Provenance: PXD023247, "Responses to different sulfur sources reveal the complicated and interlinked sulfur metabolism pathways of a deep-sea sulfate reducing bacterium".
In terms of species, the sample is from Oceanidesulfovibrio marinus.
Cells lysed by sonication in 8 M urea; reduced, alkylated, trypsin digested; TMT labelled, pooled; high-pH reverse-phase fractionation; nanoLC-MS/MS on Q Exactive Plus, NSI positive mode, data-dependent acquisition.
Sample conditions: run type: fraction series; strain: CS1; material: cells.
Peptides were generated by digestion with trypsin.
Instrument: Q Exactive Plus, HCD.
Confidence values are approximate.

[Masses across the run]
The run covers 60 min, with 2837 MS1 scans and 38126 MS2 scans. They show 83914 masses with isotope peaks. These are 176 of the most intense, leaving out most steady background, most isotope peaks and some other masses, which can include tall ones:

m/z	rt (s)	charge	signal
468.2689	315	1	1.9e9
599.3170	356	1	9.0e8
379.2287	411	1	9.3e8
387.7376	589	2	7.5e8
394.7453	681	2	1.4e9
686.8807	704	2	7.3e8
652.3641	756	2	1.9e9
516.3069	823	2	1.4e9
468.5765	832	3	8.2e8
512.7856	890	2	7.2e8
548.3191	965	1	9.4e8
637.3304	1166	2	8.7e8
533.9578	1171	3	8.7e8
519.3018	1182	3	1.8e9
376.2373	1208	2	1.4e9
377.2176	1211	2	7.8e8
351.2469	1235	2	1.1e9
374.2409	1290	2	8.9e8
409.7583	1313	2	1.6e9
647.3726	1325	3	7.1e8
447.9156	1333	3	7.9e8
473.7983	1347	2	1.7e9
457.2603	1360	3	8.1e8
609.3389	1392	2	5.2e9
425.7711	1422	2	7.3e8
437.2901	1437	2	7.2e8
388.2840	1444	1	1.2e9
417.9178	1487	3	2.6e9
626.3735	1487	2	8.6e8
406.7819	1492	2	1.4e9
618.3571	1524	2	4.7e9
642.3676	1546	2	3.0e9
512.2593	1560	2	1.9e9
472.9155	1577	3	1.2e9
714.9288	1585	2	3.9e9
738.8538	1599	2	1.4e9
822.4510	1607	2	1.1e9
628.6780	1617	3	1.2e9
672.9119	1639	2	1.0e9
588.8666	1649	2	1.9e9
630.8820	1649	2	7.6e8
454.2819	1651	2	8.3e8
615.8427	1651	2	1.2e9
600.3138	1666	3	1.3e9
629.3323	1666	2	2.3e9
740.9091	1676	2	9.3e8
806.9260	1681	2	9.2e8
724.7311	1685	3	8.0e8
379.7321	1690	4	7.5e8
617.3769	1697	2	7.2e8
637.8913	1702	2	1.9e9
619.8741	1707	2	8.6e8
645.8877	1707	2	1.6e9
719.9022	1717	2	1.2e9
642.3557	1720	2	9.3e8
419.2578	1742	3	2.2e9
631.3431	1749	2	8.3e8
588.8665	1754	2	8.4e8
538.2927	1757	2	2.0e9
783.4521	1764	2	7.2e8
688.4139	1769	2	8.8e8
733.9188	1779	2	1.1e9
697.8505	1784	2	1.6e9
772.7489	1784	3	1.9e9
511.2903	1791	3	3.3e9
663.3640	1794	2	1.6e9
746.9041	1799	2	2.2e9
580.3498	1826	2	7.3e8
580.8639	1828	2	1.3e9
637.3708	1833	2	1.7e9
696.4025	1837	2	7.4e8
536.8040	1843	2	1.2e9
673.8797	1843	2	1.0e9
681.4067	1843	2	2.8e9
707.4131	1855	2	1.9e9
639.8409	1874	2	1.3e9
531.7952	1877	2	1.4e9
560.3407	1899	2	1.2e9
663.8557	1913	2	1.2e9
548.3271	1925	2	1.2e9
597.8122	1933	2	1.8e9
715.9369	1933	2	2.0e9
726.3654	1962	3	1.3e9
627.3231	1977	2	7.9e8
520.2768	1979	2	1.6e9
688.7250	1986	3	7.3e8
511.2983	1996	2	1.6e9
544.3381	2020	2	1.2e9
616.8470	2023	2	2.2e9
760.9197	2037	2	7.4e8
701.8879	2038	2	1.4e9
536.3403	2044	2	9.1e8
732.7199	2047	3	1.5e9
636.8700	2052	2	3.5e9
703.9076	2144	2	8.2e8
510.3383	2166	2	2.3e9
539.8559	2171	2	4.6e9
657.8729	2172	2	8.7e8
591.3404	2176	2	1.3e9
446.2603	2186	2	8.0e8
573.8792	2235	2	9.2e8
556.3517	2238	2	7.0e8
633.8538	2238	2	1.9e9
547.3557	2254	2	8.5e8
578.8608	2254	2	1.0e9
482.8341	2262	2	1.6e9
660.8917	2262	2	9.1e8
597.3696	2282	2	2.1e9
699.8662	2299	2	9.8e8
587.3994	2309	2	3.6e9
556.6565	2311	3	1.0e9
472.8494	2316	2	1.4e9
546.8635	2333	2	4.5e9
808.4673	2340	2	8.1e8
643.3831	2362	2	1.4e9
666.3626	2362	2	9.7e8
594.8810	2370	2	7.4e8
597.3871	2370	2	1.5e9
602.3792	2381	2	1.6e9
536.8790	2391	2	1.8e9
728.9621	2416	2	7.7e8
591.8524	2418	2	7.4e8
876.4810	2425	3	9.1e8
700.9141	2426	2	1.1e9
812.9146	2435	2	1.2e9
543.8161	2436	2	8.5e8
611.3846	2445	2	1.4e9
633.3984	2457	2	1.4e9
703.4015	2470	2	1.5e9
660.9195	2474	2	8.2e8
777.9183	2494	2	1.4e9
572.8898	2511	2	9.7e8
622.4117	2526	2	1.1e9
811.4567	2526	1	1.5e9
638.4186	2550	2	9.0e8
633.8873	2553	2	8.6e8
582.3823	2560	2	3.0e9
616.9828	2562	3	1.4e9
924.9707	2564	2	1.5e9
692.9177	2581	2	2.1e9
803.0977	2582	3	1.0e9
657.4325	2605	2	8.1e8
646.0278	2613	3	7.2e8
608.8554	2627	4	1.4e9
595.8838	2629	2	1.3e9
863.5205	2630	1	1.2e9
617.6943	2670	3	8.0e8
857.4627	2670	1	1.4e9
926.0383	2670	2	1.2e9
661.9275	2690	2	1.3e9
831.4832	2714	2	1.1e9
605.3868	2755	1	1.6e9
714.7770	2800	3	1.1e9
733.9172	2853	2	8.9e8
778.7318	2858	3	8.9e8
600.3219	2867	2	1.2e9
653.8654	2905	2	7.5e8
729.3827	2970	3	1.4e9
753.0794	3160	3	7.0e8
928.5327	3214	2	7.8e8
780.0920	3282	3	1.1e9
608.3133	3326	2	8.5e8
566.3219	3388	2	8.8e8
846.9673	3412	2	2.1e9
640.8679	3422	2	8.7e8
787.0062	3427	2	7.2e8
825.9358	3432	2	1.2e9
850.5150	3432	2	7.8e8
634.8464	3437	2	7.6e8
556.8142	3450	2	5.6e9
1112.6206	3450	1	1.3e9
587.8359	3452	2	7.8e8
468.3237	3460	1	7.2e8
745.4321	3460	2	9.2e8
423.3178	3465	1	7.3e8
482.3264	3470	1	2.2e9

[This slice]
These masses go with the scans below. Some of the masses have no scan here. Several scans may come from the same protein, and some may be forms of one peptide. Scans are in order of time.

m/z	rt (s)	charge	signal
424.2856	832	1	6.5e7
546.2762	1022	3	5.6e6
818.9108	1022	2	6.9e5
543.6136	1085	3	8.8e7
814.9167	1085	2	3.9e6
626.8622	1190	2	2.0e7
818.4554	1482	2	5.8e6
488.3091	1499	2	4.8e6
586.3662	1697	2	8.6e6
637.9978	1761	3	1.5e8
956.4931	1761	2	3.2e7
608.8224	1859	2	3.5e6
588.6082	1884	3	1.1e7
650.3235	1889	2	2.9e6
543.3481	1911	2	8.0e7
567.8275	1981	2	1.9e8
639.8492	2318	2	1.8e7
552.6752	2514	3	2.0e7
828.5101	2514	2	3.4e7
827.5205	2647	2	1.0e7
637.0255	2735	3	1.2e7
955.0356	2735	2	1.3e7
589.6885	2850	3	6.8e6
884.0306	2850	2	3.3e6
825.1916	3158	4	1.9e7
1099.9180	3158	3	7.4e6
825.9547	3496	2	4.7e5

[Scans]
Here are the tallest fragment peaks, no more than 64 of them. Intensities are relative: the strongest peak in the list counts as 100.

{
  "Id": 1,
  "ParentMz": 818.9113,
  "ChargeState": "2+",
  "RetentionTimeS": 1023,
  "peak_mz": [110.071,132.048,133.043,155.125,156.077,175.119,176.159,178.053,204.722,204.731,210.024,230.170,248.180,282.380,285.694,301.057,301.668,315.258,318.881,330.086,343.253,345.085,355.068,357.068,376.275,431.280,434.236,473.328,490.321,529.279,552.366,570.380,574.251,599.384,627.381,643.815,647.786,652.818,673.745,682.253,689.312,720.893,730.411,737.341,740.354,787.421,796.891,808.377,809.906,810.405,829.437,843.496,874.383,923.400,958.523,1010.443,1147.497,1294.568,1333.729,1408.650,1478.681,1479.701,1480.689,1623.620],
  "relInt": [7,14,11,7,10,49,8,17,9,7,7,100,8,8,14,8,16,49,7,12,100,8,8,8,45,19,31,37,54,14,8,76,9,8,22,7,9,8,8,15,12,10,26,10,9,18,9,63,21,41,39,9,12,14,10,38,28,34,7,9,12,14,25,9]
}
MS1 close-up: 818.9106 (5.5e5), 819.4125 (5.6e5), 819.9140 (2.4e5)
Best hit: (tmt)-IFHSDASSETSAR (confidence 0.99)
From: Phenylalanine--tRNA ligase beta subunit (pheT, A0ABX6NKZ4)
Explained peaks: 110.071: immonium H | 175.119: y1 | 230.170: tag ion | 315.258: a1 | 343.253: b1 | 434.236: y4 | 490.321: b2 | 574.251: y11^2 | 599.384: a3 | 627.381: b3 | 643.815: b10-18^2 | 647.786: y12^2 | 652.818: b10^2 | 737.341: y7 | 808.377: y8 | 809.906: precursor-18^2 | 829.437: b5 | 923.400: y9 | 1010.443: y10 | 1147.497: y11 | 1294.568: y12

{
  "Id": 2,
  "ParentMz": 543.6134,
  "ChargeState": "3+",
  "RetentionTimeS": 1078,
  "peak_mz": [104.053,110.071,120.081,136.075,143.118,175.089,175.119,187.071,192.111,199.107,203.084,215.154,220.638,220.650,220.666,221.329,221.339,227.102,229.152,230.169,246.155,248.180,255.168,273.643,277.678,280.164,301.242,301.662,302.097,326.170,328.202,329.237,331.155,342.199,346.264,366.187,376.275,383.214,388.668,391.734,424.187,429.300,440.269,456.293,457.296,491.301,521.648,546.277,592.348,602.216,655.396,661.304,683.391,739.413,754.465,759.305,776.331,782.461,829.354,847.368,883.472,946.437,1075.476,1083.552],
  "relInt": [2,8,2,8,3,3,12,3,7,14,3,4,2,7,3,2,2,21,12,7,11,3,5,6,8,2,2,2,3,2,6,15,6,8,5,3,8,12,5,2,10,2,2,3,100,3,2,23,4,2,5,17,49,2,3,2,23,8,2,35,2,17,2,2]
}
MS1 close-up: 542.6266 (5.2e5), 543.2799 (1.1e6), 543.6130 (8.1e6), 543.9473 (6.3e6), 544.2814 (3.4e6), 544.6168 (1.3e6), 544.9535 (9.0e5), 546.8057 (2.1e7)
Best hit: (tmt)-VQPEVADDYHAR (confidence 0.99)
From: Phenylalanine--tRNA ligase beta subunit (pheT, A0ABX6NKZ4)
Explained peaks: 110.071: immonium H | 136.075: immonium Y | 175.119: y1 | 187.071: internal-AD | 192.111: y3^2 | 199.107: internal-PE-28 | 227.102: internal-PE | 230.169: tag ion | 246.155: y2 | 273.643: y4^2 | 301.242: a1 | 302.097: internal-ADD | 326.170: internal-PEV | 329.237: b1 | 331.155: y5^2 | 366.187: y3-17 | 383.214: y3 | 388.668: y6^2 | 424.187: y7^2 | 429.300: a2 | 440.269: b2-17 | 457.296: b2 | 546.277: y4 | 655.396: a4 | 661.304: y5 | 683.391: b4 | 754.465: a5 | 759.305: y6-17 | 776.331: y6 | 782.461: b5 | 829.354: y7-18 | 847.368: y7 | 946.437: y8 | 1075.476: y9 | 1083.552: b8

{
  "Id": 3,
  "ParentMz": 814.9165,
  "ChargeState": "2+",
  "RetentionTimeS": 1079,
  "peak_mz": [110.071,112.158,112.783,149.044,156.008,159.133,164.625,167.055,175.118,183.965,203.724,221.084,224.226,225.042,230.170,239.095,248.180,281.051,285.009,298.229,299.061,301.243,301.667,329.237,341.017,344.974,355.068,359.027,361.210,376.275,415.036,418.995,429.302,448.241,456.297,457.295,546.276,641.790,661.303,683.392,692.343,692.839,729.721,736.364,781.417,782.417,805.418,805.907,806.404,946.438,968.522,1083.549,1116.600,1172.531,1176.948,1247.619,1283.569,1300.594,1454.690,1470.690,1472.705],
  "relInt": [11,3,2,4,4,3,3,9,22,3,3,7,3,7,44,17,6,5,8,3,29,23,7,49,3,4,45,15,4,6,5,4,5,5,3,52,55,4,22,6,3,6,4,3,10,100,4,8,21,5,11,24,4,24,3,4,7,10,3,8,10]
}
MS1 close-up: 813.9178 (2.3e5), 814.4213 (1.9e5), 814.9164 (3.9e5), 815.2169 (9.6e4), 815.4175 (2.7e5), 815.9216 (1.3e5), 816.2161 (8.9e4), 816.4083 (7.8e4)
The same neutral mass as scan 2, in a different charge state and at about the same time. Recurring here: scan 2's b1, b2, b4, b8, y1, y4, y5 and y8.
Best hit: (tmt)-VQPEVADDYHAR (confidence 0.99)
From: Phenylalanine--tRNA ligase beta subunit (pheT, A0ABX6NKZ4)
Explained peaks: 110.071: immonium H | 175.118: y1 | 230.170: tag ion | 301.243: a1 | 329.237: b1 | 429.302: a2 | 457.295: b2 | 546.276: y4 | 641.790: y11-18^2 | 661.303: y5 | 683.392: b4 | 692.343: b10^2 | 805.907: precursor-18^2 | 806.404: precursor-17^2 | 946.438: y8 | 968.522: b7 | 1083.549: b8 | 1172.531: y10 | 1283.569: y11-17 | 1300.594: y11

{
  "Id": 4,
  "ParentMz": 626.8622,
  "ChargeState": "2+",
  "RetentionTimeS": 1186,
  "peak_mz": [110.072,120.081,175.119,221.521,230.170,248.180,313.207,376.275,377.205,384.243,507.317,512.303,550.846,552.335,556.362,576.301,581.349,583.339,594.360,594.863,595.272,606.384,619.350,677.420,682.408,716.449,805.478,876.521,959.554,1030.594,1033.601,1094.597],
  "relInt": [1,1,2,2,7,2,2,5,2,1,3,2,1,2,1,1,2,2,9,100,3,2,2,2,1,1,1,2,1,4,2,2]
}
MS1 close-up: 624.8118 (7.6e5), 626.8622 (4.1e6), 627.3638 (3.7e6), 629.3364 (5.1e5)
Best hit: (tmt)-M(ox)AQAVMK(tmt) (confidence 0.90)
From: Phenylalanine--tRNA ligase beta subunit (pheT, A0ABX6NKZ4)
Explained peaks: 230.170: tag ion | 376.275: y1 | 377.205: b1 | 384.243: b2-64 | 507.317: y2 | 512.303: b3-64 | 576.301: b3 | 583.339: b4-64 | 594.863: precursor-64^2 | 606.384: y3 | 677.420: y4 | 682.408: b5-64 | 805.478: y5 | 876.521: y6

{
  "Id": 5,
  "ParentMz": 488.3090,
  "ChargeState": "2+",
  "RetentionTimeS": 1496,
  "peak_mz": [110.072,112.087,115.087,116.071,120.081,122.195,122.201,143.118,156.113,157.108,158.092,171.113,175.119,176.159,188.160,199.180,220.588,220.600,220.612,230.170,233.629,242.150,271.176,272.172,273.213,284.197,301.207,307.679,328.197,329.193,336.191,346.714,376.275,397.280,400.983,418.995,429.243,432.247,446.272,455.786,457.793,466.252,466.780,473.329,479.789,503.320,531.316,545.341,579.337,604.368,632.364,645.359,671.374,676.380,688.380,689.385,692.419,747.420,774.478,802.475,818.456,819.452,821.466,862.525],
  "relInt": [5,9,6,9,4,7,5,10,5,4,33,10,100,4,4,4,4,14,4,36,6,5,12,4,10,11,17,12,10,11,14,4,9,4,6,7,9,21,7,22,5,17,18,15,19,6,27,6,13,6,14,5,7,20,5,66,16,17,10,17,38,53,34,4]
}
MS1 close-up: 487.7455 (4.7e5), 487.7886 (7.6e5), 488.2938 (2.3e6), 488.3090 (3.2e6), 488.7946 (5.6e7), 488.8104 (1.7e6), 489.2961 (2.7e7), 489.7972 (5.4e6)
Best hit: LGILLHGPR (confidence 0.99)
From: Phenylalanine--tRNA ligase beta subunit (pheT, A0ABX6NKZ4)
Explained peaks: 110.072: immonium H | 112.087: immonium R-17 | 143.118: a2 | 157.108: y1-18 | 158.092: y1-17 | 171.113: b2 | 175.119: y1 | 233.629: y4^2 | 272.172: y2 | 284.197: b3 | 329.193: y3 | 346.714: y6^2 | 397.280: b4 | 466.252: y4 | 579.337: y5 | 692.419: y6 | 862.525: y8

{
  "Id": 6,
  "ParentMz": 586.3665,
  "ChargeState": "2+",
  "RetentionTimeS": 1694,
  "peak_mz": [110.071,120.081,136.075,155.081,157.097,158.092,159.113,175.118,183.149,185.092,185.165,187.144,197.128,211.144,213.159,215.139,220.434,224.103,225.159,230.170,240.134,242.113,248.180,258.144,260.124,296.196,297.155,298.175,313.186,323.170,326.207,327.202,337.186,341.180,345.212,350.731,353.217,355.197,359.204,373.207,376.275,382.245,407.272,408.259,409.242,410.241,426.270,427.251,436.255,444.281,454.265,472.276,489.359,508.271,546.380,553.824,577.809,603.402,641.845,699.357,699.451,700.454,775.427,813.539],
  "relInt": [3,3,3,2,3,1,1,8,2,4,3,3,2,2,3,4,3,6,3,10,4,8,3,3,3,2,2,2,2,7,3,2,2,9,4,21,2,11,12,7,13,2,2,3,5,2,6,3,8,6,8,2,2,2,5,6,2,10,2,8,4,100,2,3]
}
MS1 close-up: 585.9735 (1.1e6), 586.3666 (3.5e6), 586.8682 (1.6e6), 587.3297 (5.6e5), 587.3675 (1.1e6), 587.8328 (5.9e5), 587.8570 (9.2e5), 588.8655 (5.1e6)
Best hit: VGTTLPGGLK(tmt) (confidence 0.99)
From: Phenylalanine--tRNA ligase beta subunit (pheT, A0ABX6NKZ4)
Explained peaks: 155.081: internal-PG | 157.097: b2 | 183.149: internal-LP-28 | 187.144: internal-TL-28 | 197.128: internal-TL-18 | 211.144: internal-LP | 215.139: internal-TL | 230.170: tag ion | 240.134: b3-18 | 242.113: internal-GTT-18 | 258.144: b3 | 260.124: internal-GTT | 341.180: b4-18 | 350.731: y5^2 | 373.207: internal-GTTL | 376.275: y1 | 407.272: y6^2 | 444.281: a5 | 454.265: b5-18 | 472.276: b5 | 489.359: y2 | 546.380: y3 | 603.402: y4 | 700.454: y5 | 813.539: y6

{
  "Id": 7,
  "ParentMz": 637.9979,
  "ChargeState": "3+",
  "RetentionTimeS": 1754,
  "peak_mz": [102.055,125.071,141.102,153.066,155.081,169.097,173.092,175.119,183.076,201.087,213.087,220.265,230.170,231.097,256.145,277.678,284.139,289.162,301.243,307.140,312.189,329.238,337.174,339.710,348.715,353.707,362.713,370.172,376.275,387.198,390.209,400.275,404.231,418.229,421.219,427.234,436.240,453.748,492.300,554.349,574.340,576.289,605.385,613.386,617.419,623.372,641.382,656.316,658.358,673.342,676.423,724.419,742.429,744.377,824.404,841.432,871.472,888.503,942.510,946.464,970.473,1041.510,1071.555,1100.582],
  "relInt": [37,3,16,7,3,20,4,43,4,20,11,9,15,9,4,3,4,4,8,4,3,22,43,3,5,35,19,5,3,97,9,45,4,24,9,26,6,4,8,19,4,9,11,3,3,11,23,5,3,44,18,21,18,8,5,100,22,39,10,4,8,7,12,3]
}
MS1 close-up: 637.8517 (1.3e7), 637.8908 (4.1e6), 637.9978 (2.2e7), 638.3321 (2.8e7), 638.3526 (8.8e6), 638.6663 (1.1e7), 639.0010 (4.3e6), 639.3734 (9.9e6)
Best hit: (tmt)-VAPGSTEAEPAPWTNR (confidence 0.99)
From: Phenylalanine--tRNA ligase beta subunit (pheT, A0ABX6NKZ4)
Explained peaks: 102.055: immonium E | 141.102: internal-AP-28 | 155.081: internal-PG | 169.097: internal-AP | 173.092: internal-EA-28 | 175.119: y1 | 183.076: internal-EA-18 | 201.087: internal-EA | 213.087: internal-TE-18 | 230.170: tag ion | 231.097: internal-TE | 256.145: internal-PW-28 | 284.139: internal-PW | 289.162: y2 | 301.243: a1 | 329.238: b1 | 337.174: y5^2 | 390.209: y3 | 400.275: b2 | 421.219: y7^2 | 554.349: b4 | 576.289: y4 | 613.386: a5 | 623.372: b5-18 | 641.382: b5 | 656.316: y5-17 | 673.342: y5 | 724.419: b6-18 | 742.429: b6 | 744.377: y6 | 824.404: y7-17 | 841.432: y7 | 871.472: b7 | 942.510: b8 | 970.473: y8 | 1041.510: y9 | 1071.555: b9
Another precursor seems to contribute: (tmt)-VYLAPDPDR, 2+, precursor 637.85. Ions: 387.198: y3 | 492.300: b2 | 605.385: b3 | 676.423: b4 | 888.503: b6 | 946.464: y8 | 1100.582: b8

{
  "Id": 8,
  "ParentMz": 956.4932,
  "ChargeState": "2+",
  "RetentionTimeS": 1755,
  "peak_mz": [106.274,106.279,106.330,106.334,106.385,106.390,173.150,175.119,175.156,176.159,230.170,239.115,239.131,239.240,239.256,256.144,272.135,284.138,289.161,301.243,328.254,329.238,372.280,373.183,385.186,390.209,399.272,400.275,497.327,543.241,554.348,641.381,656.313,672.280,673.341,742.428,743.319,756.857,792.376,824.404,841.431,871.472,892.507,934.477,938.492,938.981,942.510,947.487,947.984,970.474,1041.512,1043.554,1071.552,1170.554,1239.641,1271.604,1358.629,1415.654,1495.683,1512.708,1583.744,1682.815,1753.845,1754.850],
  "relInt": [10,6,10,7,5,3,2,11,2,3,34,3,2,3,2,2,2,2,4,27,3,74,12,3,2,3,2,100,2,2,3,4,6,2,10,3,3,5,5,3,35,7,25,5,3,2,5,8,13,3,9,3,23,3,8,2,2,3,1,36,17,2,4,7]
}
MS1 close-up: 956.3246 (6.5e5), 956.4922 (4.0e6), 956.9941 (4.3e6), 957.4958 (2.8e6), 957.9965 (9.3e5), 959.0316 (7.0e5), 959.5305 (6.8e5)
The same neutral mass as scan 7, in a different charge state and at about the same time. The peaks in common include scan 7's b9, y1, y2, y3, y5, y7, y8 and y9.
Best hit: (tmt)-VAPGSTEAEPAPWTNR (confidence 0.99)
From: Phenylalanine--tRNA ligase beta subunit (pheT, A0ABX6NKZ4)
Explained peaks: 175.119: y1 | 230.170: tag ion | 256.144: internal-PW-28 | 272.135: y2-17 | 284.138: internal-PW | 289.161: y2 | 301.243: a1 | 329.238: b1 | 372.280: a2 | 373.183: y3-17 | 385.186: internal-PWT | 390.209: y3 | 400.275: b2 | 497.327: b3 | 543.241: internal-PGSTEA | 554.348: b4 | 641.381: b5 | 656.313: y5-17 | 673.341: y5 | 742.428: b6 | 756.857: y14^2 | 792.376: y15^2 | 824.404: y7-17 | 841.431: y7 | 871.472: b7 | 942.510: b8 | 947.487: precursor-18^2 | 947.984: precursor-17^2 | 970.474: y8 | 1041.512: y9 | 1043.554: a9 | 1071.552: b9 | 1170.554: y10 | 1239.641: b11 | 1271.604: y11 | 1358.629: y12 | 1415.654: y13 | 1495.683: y14-17 | 1512.708: y14 | 1583.744: y15

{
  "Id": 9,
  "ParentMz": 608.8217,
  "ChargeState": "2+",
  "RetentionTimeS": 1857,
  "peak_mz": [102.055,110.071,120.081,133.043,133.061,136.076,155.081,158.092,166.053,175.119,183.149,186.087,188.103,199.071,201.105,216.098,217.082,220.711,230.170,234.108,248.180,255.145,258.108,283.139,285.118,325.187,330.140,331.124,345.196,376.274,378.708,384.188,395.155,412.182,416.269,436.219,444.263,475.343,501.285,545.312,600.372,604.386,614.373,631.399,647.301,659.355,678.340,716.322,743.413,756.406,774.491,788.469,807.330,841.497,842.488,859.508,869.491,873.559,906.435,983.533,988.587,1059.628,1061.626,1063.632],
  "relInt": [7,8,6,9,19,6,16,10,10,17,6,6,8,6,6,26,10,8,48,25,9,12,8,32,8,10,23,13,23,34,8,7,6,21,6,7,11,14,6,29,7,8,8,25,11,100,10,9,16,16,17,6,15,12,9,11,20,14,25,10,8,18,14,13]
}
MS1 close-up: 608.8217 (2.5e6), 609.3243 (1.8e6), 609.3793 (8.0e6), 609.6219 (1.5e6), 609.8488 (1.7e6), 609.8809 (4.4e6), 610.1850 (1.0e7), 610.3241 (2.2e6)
Best hit: unknown
Several fragments fit a peptide of similar m/z: (tmt)-DVGLEVK(tmt), 2+, precursor 609.38. Ions: 376.274: y1 | 444.263: b2 | 475.343: y2 | 501.285: b3 | 604.386: y3 | 614.373: b4 | 743.413: b5 | 774.491: y5 | 842.488: b6 | 873.559: y6

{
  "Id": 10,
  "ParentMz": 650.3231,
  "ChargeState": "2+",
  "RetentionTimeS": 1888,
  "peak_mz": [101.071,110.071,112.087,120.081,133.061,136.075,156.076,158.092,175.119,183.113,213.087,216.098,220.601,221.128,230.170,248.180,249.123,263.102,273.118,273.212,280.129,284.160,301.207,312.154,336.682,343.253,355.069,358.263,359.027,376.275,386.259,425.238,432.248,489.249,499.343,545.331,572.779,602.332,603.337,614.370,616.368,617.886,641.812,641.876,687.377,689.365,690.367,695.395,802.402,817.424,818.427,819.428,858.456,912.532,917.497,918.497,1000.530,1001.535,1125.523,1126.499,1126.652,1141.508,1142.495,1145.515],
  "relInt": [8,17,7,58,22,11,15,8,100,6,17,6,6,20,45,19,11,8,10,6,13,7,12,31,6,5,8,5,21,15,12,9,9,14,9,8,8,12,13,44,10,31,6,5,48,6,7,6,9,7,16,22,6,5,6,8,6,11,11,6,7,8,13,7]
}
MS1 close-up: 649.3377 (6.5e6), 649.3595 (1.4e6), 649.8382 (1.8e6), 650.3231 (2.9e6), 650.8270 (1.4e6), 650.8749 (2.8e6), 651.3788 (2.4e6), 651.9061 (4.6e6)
Best hit: (tmt)-AMLAC(cam)SFDR (confidence 0.99)
From: Branched-chain amino acid ABC transporter permease (DQK91_00055, A0A6P1ZKN9)
Explained peaks: 112.087: immonium R-17 | 120.081: immonium F | 158.092: y1-17 | 175.119: y1 | 230.170: tag ion | 273.118: y2-17 | 273.212: a1 | 301.207: b1 | 432.248: b2 | 545.331: b3 | 616.368: b4 | 641.812: precursor-17^2 | 1125.523: b8

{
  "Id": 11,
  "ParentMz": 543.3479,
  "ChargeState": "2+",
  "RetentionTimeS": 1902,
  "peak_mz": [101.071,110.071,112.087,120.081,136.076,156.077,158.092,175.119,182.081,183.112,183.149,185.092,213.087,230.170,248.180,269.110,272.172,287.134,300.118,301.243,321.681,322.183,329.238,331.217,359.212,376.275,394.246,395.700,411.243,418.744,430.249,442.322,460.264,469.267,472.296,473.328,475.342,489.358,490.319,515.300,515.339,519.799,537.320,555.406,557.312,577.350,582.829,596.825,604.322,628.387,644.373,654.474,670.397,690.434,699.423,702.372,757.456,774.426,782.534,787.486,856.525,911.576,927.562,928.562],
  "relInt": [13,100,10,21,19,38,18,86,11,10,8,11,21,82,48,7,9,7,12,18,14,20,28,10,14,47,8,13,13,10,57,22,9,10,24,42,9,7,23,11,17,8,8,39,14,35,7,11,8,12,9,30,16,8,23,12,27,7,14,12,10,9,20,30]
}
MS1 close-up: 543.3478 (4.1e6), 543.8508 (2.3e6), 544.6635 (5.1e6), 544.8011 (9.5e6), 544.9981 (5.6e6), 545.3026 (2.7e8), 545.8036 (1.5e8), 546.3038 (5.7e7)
Best hit: (tmt)-VLLVQER (confidence 0.99)
From: NUDIX domain-containing protein (E8L03_02110, A0ABX6NCJ7)
Explained peaks: 101.071: immonium Q | 112.087: immonium R-17 | 158.092: y1-17 | 175.119: y1 | 230.170: tag ion | 287.134: y2-17 | 301.243: a1 | 329.238: b1 | 442.322: b2 | 555.406: b3 | 644.373: y5 | 654.474: b4 | 757.456: y6 | 782.534: b5 | 911.576: b6

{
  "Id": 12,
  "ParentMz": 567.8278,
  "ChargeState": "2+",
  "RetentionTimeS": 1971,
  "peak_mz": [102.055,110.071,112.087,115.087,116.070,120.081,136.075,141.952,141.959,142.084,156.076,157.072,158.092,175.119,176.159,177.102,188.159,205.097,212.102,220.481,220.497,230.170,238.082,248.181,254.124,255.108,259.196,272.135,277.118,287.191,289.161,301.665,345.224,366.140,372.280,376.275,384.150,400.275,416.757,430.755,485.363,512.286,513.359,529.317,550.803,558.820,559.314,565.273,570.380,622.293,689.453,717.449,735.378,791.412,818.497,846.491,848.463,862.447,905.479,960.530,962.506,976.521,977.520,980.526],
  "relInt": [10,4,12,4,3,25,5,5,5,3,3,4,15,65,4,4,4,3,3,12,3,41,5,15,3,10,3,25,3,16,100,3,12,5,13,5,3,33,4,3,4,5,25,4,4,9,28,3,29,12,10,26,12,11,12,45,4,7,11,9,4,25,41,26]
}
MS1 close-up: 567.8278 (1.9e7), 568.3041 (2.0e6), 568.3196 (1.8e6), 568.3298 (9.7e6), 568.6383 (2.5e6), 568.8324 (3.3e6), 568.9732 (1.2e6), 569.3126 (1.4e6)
Best hit: (tmt)-GLIGFENR (confidence 0.99)
From: Flagellar assembly factor FliW (fliW, A0A6P1ZGM0)
Explained peaks: 102.055: immonium E | 112.087: immonium R-17 | 120.081: immonium F | 158.092: y1-17 | 175.119: y1 | 177.102: internal-GF-28 | 205.097: internal-GF | 230.170: tag ion | 259.196: a1 | 272.135: y2-17 | 277.118: internal-FE | 287.191: b1 | 289.161: y2 | 372.280: a2 | 400.275: b2 | 485.363: a3 | 513.359: b3 | 558.820: precursor-18^2 | 559.314: precursor-17^2 | 565.273: y4 | 570.380: b4 | 622.293: y5 | 689.453: a5 | 717.449: b5 | 735.378: y6 | 818.497: a6 | 846.491: b6 | 848.463: y7 | 960.530: b7
Another precursor seems to contribute: (tmt)-GLEFDAVR, 2+, precursor 568.32. Ions: 345.224: y3 | 529.317: b3 | 791.412: b5 | 862.447: b6

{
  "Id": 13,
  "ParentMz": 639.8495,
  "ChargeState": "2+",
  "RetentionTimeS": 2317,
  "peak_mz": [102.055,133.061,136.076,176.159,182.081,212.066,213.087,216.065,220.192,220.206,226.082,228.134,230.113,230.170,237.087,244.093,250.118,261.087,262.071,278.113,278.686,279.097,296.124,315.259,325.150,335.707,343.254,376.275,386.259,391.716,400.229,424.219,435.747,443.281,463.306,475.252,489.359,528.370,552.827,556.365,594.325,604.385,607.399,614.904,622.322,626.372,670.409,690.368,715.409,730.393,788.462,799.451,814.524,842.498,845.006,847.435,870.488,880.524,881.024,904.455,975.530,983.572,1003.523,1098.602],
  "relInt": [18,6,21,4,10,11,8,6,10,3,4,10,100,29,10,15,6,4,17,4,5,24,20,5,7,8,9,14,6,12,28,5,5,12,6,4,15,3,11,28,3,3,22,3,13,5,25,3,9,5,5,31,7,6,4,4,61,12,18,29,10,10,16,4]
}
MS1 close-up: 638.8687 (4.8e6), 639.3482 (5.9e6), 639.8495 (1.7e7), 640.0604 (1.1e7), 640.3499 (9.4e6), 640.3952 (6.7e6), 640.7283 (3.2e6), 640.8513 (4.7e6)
Best hit: (tmt)-GVGLNEAINY (confidence 0.99)
From: Phenylalanine--tRNA ligase beta subunit (pheT, A0ABX6NKZ4)
Explained peaks: 102.055: immonium E | 136.076: immonium Y | 182.081: y1 | 230.170: tag ion | 278.113: y2-18 | 279.097: y2-17 | 296.124: y2 | 386.259: b2 | 443.281: b3 | 528.370: a4 | 556.365: b4 | 670.409: b5 | 799.451: b6 | 842.498: a7 | 870.488: b7 | 983.572: b8

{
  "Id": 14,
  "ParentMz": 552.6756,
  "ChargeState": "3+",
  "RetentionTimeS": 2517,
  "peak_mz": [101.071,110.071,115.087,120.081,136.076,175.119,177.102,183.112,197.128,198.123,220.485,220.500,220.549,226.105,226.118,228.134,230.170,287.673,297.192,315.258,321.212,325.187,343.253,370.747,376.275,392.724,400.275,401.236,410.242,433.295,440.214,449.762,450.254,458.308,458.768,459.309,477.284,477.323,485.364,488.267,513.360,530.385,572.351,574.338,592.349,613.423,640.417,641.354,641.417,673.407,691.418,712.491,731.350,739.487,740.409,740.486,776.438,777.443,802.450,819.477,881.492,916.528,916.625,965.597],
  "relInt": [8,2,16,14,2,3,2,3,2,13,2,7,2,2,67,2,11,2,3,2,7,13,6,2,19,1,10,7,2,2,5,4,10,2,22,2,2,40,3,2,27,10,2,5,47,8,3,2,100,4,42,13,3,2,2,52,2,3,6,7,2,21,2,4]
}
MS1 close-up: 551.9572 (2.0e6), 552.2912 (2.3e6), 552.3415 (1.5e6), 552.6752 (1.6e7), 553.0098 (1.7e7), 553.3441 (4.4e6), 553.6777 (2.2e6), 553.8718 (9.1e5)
Best hit: (tmt)-IGLQVPQVDTK(tmt) (confidence 0.99)
From: Flagellar assembly factor FliW (fliW, A0A6P1ZGM0)
Explained peaks: 101.071: immonium Q | 197.128: internal-VP | 198.123: internal-PQ-28 | 226.118: internal-PQ | 228.134: internal-QV | 230.170: tag ion | 287.673: y3-18^2 | 315.258: a1 | 325.187: internal-QVP | 343.253: b1 | 376.275: y1 | 400.275: b2 | 401.236: y5-18^2 | 410.242: y5^2 | 440.214: internal-PQVD | 449.762: y6-18^2 | 450.254: y6-17^2 | 458.768: y6^2 | 459.309: y2-18 | 477.323: y2 | 485.364: a3 | 513.360: b3 | 574.338: y3-18 | 592.349: y3 | 613.423: a4 | 641.417: b4 | 673.407: y4-18 | 691.418: y4 | 712.491: a5 | 740.486: b5 | 802.450: y5-17 | 819.477: y5 | 916.528: y6 | 965.597: b7

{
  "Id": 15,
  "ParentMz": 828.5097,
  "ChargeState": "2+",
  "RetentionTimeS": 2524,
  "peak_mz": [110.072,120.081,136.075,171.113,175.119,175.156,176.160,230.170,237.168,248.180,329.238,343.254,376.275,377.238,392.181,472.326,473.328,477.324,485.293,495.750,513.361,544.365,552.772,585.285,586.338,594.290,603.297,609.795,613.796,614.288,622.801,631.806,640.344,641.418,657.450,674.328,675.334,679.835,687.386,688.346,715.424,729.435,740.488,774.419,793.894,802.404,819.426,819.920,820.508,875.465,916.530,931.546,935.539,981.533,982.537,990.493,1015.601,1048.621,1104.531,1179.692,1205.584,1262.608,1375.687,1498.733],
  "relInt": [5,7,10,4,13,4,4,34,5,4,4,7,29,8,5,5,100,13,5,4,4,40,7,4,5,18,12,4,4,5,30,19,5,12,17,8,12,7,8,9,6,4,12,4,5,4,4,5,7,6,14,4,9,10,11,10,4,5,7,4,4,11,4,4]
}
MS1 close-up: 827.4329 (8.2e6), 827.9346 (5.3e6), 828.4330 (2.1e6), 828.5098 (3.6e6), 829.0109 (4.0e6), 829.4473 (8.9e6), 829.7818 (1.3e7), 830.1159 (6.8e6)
Same neutral mass as scan 14, in a different charge state and at about the same time. Shared peaks include that scan's b1, b3, b4, b5, y1, y2 and y6.
Best hit: (tmt)-IGLQVPQVDTK(tmt) (confidence 0.99)
From: Flagellar assembly factor FliW (fliW, A0A6P1ZGM0)
Explained peaks: 230.170: tag ion | 343.254: b1 | 376.275: y1 | 477.324: y2 | 513.361: b3 | 641.418: b4 | 740.488: b5 | 820.508: b6-17 | 916.530: y6 | 1015.601: y7 | 1179.692: b9

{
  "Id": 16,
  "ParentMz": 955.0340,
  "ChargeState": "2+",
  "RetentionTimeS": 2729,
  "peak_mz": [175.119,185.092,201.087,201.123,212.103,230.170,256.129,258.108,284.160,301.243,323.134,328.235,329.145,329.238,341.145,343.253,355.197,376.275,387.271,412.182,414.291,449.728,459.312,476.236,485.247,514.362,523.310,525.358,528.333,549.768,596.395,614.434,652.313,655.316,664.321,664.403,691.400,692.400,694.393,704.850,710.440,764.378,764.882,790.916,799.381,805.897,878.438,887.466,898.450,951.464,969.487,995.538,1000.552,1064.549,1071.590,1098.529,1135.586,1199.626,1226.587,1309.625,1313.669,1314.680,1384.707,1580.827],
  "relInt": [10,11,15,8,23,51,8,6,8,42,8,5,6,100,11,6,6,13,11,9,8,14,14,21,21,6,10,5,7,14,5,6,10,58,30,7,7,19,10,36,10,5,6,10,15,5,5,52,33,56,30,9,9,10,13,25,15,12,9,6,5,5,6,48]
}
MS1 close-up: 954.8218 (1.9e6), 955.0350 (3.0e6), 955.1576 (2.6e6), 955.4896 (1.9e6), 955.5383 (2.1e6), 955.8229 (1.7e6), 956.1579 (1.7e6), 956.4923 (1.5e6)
Best hit: (tmt)-VPVANPLTEEQDVLR (confidence 0.90)
From: Phenylalanine--tRNA ligase beta subunit (pheT, A0ABX6NKZ4)
Explained peaks: 175.119: y1 | 230.170: tag ion | 301.243: a1 | 329.238: b1 | 387.271: y3 | 525.358: b3 | 596.395: b4 | 710.440: b5 | 790.916: y14^2 | 1199.626: y10 | 1313.669: y11 | 1314.680: y11 isotope | 1384.707: y12 | 1580.827: y14
Another precursor seems to contribute: (tmt)-YSGDFVAEQTVTTVALPSEDM(ox)K(tmt), 3+, precursor 954.82. Ions: 376.275: y1 | 523.310: y2 | 652.313: b4 | 799.381: b5 | 898.450: b6 | 951.464: y6 | 969.487: b7 | 1064.549: y7 | 1098.529: b8 | 1135.586: y8 | 1226.587: b9

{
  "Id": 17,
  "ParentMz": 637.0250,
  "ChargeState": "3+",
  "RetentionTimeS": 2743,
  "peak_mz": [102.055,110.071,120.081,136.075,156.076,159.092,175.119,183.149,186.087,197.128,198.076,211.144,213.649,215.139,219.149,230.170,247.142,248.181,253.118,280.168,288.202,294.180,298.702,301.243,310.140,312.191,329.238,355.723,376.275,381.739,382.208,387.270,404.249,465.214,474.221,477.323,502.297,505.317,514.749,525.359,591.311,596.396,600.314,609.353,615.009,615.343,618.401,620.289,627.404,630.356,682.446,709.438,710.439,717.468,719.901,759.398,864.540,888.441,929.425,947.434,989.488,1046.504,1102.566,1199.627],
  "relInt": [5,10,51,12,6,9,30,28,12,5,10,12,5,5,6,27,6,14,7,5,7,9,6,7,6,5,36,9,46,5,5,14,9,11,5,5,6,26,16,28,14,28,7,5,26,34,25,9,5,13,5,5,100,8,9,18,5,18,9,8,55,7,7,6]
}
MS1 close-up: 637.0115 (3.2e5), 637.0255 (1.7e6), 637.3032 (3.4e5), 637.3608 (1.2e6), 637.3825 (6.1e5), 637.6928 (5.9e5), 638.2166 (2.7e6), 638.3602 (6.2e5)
The same neutral mass as scan 16, at another charge and at about the same time. Shared peaks include that scan's b1, b3, b4, b5, y1, y3 and y10.
Best hit: (tmt)-VPVANPLTEEQDVLR (confidence 0.99)
From: Phenylalanine--tRNA ligase beta subunit (pheT, A0ABX6NKZ4)
Explained peaks: 102.055: immonium E | 175.119: y1 | 183.149: internal-PL-28 | 186.087: internal-AN | 197.128: internal-PV | 211.144: internal-PL | 215.139: internal-LT | 230.170: tag ion | 288.202: y2 | 294.180: internal-PLT-18 | 301.243: a1 | 312.191: internal-PLT | 329.238: b1 | 382.208: internal-PVAN | 387.270: y3 | 502.297: y4 | 525.359: b3 | 591.311: y10-18^2 | 596.396: b4 | 600.314: y10^2 | 630.356: y5 | 682.446: a5 | 710.439: b5 | 759.398: y6 | 888.441: y7 | 989.488: y8 | 1102.566: y9 | 1199.627: y10

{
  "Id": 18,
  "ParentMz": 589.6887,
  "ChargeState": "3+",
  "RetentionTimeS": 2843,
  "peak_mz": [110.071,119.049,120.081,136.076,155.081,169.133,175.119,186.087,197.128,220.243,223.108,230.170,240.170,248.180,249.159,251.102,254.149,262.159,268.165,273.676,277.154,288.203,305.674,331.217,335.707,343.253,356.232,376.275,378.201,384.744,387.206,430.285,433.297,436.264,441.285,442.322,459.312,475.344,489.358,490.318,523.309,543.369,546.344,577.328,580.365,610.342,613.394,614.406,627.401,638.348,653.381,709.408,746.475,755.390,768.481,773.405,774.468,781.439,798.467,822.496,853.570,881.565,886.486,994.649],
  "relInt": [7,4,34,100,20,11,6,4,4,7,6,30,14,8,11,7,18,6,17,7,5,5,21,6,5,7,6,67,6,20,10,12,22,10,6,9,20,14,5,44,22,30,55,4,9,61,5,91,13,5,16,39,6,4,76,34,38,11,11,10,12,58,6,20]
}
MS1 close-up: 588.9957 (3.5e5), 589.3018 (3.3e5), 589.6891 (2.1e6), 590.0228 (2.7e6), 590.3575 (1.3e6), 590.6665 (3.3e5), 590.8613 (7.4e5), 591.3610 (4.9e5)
Best hit: (tmt)-TVLAPGLLYSM(ox)K(tmt) (confidence 0.99)
From: Phenylalanine--tRNA ligase beta subunit (pheT, A0ABX6NKZ4)
Explained peaks: 136.076: immonium Y | 155.081: internal-PG | 223.108: internal-YS-28 | 230.170: tag ion | 249.159: internal-LY-28 | 251.102: internal-YS | 262.159: y2^2 | 268.165: internal-PGL | 273.676: y3-64^2 | 277.154: internal-LY | 305.674: y3^2 | 331.217: b1 | 376.275: y1 | 378.201: y4-18^2 | 387.206: y4^2 | 430.285: b2 | 459.312: y2-64 | 523.309: y2 | 543.369: b3 | 546.344: y3-64 | 577.328: y8^2 | 610.342: y3 | 614.406: b4 | 709.408: y4-64 | 755.390: y4-18 | 768.481: b6 | 773.405: y4 | 822.496: y5-64 | 853.570: a7 | 881.565: b7 | 886.486: y5 | 994.649: b8

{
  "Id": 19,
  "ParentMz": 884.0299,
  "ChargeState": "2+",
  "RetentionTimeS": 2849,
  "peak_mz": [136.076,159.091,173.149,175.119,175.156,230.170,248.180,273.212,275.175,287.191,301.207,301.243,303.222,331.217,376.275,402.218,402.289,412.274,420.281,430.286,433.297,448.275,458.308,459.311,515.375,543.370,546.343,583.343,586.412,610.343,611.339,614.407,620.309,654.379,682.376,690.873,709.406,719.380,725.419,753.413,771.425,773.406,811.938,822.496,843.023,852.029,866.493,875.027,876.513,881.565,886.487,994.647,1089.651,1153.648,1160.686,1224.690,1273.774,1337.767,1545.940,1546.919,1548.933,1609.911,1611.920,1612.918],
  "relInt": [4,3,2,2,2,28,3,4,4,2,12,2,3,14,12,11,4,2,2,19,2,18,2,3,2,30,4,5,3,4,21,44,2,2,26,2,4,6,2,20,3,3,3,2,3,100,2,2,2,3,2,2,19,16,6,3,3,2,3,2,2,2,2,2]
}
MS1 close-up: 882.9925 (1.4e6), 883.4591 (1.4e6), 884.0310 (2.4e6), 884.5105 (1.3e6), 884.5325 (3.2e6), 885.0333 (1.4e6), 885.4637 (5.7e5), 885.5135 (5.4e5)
The same neutral mass as scan 18, at another charge and at about the same time. Recurring here: that scan's b3, b4, b7, b8, y1, y3, y4 and y5.
Best hit: (tmt)-TVLAPGLLYSM(ox)K(tmt) (confidence 0.99)
From: Phenylalanine--tRNA ligase beta subunit (pheT, A0ABX6NKZ4)
Explained peaks: 136.076: immonium Y | 230.170: tag ion | 303.222: a1 | 331.217: b1 | 376.275: y1 | 402.289: a2 | 412.274: b2-18 | 430.286: b2 | 459.311: y2-64 | 515.375: a3 | 543.370: b3 | 546.343: y3-64 | 586.412: a4 | 610.343: y3 | 614.407: b4 | 709.406: y4-64 | 773.406: y4 | 822.496: y5-64 | 852.029: precursor-64^2 | 875.027: precursor-18^2 | 881.565: b7 | 886.487: y5 | 994.647: b8 | 1089.651: y8-64 | 1153.648: y8 | 1160.686: y9-64 | 1224.690: y9 | 1273.774: y10-64 | 1337.767: y10

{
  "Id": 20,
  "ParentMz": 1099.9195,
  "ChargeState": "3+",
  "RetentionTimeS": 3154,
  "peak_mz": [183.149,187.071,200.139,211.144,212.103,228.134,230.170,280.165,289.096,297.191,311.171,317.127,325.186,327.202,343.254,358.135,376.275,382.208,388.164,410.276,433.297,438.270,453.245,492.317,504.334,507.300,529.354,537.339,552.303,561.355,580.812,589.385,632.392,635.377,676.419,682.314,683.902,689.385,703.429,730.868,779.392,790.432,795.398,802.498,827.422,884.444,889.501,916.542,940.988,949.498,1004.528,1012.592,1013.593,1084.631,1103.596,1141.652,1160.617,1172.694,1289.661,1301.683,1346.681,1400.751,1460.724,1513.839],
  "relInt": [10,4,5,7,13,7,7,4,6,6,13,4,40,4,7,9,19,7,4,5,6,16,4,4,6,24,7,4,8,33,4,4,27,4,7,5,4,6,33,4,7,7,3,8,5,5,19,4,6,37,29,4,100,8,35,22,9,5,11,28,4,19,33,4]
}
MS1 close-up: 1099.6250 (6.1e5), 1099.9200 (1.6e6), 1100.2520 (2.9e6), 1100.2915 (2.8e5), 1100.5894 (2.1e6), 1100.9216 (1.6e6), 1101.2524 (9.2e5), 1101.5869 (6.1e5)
Best hit: (tmt)-LSVC(cam)TVDVGEGNPLNIVC(cam)GAPNVAAGQK(tmt) (confidence 0.99)
From: Phenylalanine--tRNA ligase beta subunit (pheT, A0ABX6NKZ4)
Explained peaks: 183.149: internal-PL-28 | 187.071: internal-GE | 200.139: internal-LN-28 | 211.144: internal-PL | 212.103: internal-NP | 228.134: internal-LN | 230.170: tag ion | 289.096: internal-C(cam)GA | 311.171: internal-PNV | 317.127: internal-VC(cam)G | 325.186: internal-NPL | 327.202: internal-NIV | 343.254: b1 | 358.135: internal-GEGN | 376.275: y1 | 382.208: internal-GNPL | 388.164: internal-VC(cam)GA | 438.270: internal-PLNI | 453.245: internal-PNVAA | 504.334: y2 | 507.300: y8^2 | 529.354: b3 | 537.339: internal-PLNIV | 561.355: y3 | 632.392: y4 | 689.385: b4 | 703.429: y5 | 790.432: b5 | 802.498: y6 | 889.501: b6 | 916.542: y7 | 1004.528: b7 | 1013.593: y8 | 1084.631: y9 | 1103.596: b8 | 1141.652: y10 | 1160.617: b9 | 1289.661: b10 | 1301.683: y11 | 1346.681: b11 | 1400.751: y12 | 1460.724: b12 | 1513.839: y13

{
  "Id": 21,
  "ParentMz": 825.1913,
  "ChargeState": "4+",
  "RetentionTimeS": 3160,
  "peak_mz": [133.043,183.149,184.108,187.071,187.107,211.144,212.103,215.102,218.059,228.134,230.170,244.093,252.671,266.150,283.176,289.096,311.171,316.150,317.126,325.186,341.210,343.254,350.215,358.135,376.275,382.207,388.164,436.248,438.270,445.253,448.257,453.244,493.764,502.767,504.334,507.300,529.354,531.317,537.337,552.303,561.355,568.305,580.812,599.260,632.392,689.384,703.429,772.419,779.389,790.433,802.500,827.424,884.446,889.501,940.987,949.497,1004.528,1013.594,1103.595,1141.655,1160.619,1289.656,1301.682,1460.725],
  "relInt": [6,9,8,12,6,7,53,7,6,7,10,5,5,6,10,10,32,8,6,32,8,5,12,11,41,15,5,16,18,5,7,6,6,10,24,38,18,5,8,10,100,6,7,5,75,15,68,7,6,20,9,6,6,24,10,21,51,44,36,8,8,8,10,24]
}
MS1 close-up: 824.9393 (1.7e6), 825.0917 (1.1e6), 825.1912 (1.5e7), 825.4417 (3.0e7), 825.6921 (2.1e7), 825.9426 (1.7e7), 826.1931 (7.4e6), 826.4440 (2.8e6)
The same neutral mass as scan 20, in a different charge state and at about the same time. The peaks in common include scan 20's y3, y4, y5, y6, y8, y8^2, y10 and y11.
Best hit: (tmt)-LSVC(cam)TVDVGEGNPLNIVC(cam)GAPNVAAGQK(tmt) (confidence 0.99)
From: Phenylalanine--tRNA ligase beta subunit (pheT, A0ABX6NKZ4)
Explained peaks: 133.043: immonium C(cam) | 183.149: internal-PL-28 | 184.108: internal-NP-28 | 187.071: internal-GE | 187.107: internal-SV | 211.144: internal-PL | 212.103: internal-NP | 215.102: internal-VD | 218.059: internal-C(cam)G | 228.134: internal-LN | 230.170: tag ion | 244.093: internal-GEG | 252.671: y2^2 | 289.096: internal-C(cam)GA | 311.171: internal-PNV | 316.150: internal-TVD | 317.126: internal-VC(cam)G | 325.186: internal-NPL | 343.254: b1 | 358.135: internal-GEGN | 376.275: y1 | 382.207: internal-GNPL | 388.164: internal-VC(cam)GA | 438.270: internal-PLNI | 453.244: internal-PNVAA | 504.334: y2 | 507.300: y8^2 | 529.354: b3 | 537.337: internal-PLNIV | 561.355: y3 | 632.392: y4 | 689.384: b4 | 703.429: y5 | 772.419: b5-18 | 790.433: b5 | 802.500: y6 | 889.501: b6 | 1004.528: b7 | 1013.594: y8 | 1103.595: b8 | 1141.655: y10 | 1160.619: b9 | 1289.656: b10 | 1301.682: y11 | 1460.725: b12

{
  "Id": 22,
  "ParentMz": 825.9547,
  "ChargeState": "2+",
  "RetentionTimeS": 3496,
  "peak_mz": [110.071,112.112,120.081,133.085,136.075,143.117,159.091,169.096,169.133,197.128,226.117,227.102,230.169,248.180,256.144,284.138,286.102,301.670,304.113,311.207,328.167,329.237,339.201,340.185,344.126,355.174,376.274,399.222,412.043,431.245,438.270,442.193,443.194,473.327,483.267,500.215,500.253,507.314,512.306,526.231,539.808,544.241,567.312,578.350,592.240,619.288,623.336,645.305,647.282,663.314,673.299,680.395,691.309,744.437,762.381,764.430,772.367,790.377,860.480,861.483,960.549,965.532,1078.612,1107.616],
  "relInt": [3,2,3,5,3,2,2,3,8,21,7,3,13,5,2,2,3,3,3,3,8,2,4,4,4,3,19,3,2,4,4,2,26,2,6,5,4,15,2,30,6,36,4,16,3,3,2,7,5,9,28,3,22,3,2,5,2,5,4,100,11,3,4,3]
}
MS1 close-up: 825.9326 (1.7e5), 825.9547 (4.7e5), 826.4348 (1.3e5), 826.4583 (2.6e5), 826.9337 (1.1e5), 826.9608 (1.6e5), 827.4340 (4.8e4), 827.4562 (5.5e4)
Best hit: unassigned

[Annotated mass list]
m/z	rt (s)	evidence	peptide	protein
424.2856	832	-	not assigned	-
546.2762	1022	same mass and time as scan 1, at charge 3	(tmt)-IFHSDASSETSAR	pheT
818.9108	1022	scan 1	(tmt)-IFHSDASSETSAR	pheT
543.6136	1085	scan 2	(tmt)-VQPEVADDYHAR	pheT
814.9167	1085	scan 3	(tmt)-VQPEVADDYHAR	pheT
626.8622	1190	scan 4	(tmt)-M(ox)AQAVMK(tmt)	pheT
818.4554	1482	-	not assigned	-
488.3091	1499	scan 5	LGILLHGPR	pheT
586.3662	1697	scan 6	VGTTLPGGLK(tmt)	pheT
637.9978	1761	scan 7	(tmt)-VAPGSTEAEPAPWTNR	pheT
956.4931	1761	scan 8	(tmt)-VAPGSTEAEPAPWTNR	pheT
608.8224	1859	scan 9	not assigned	-
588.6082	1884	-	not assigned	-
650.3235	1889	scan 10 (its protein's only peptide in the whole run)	(tmt)-AMLAC(cam)SFDR	Branched-chain amino acid ABC transporter permease (A0A6P1ZKN9) (rests on one peptide)
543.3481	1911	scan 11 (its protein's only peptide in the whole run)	(tmt)-VLLVQER	NUDIX domain-containing protein (A0ABX6NCJ7) (rests on one peptide)
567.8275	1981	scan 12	(tmt)-GLIGFENR	fliW
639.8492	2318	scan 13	(tmt)-GVGLNEAINY	pheT
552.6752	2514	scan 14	(tmt)-IGLQVPQVDTK(tmt)	fliW
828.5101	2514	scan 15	(tmt)-IGLQVPQVDTK(tmt)	fliW
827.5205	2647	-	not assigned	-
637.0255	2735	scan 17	(tmt)-VPVANPLTEEQDVLR	pheT
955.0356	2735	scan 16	(tmt)-VPVANPLTEEQDVLR	pheT
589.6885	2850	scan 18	(tmt)-TVLAPGLLYSM(ox)K(tmt)	pheT
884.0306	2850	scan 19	(tmt)-TVLAPGLLYSM(ox)K(tmt)	pheT
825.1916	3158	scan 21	(tmt)-LSVC(cam)TVDVGEGNPLNIVC(cam)GAPNVAAGQK(tmt)	pheT
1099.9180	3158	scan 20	(tmt)-LSVC(cam)TVDVGEGNPLNIVC(cam)GAPNVAAGQK(tmt)	pheT
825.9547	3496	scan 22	not assigned	-

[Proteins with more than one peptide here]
- Scans 1, 2, 3, 4, 5, 6, 7, 8, 13, 16, 17, 18, 19, 20 and 21: 10 peptides of Phenylalanine--tRNA ligase beta subunit (pheT, A0ABX6NKZ4). These scans cover residues 62-89, 95-104, 394-409, 514-523, 542-568, 586-598, 603-611, 678-689 and 798-804 of its 810 residues.
- Scans 12, 14 and 15: 2 peptides of Flagellar assembly factor FliW (fliW, A0A6P1ZGM0). These scans cover residues 29-36 and 127-137 of its 153 residues.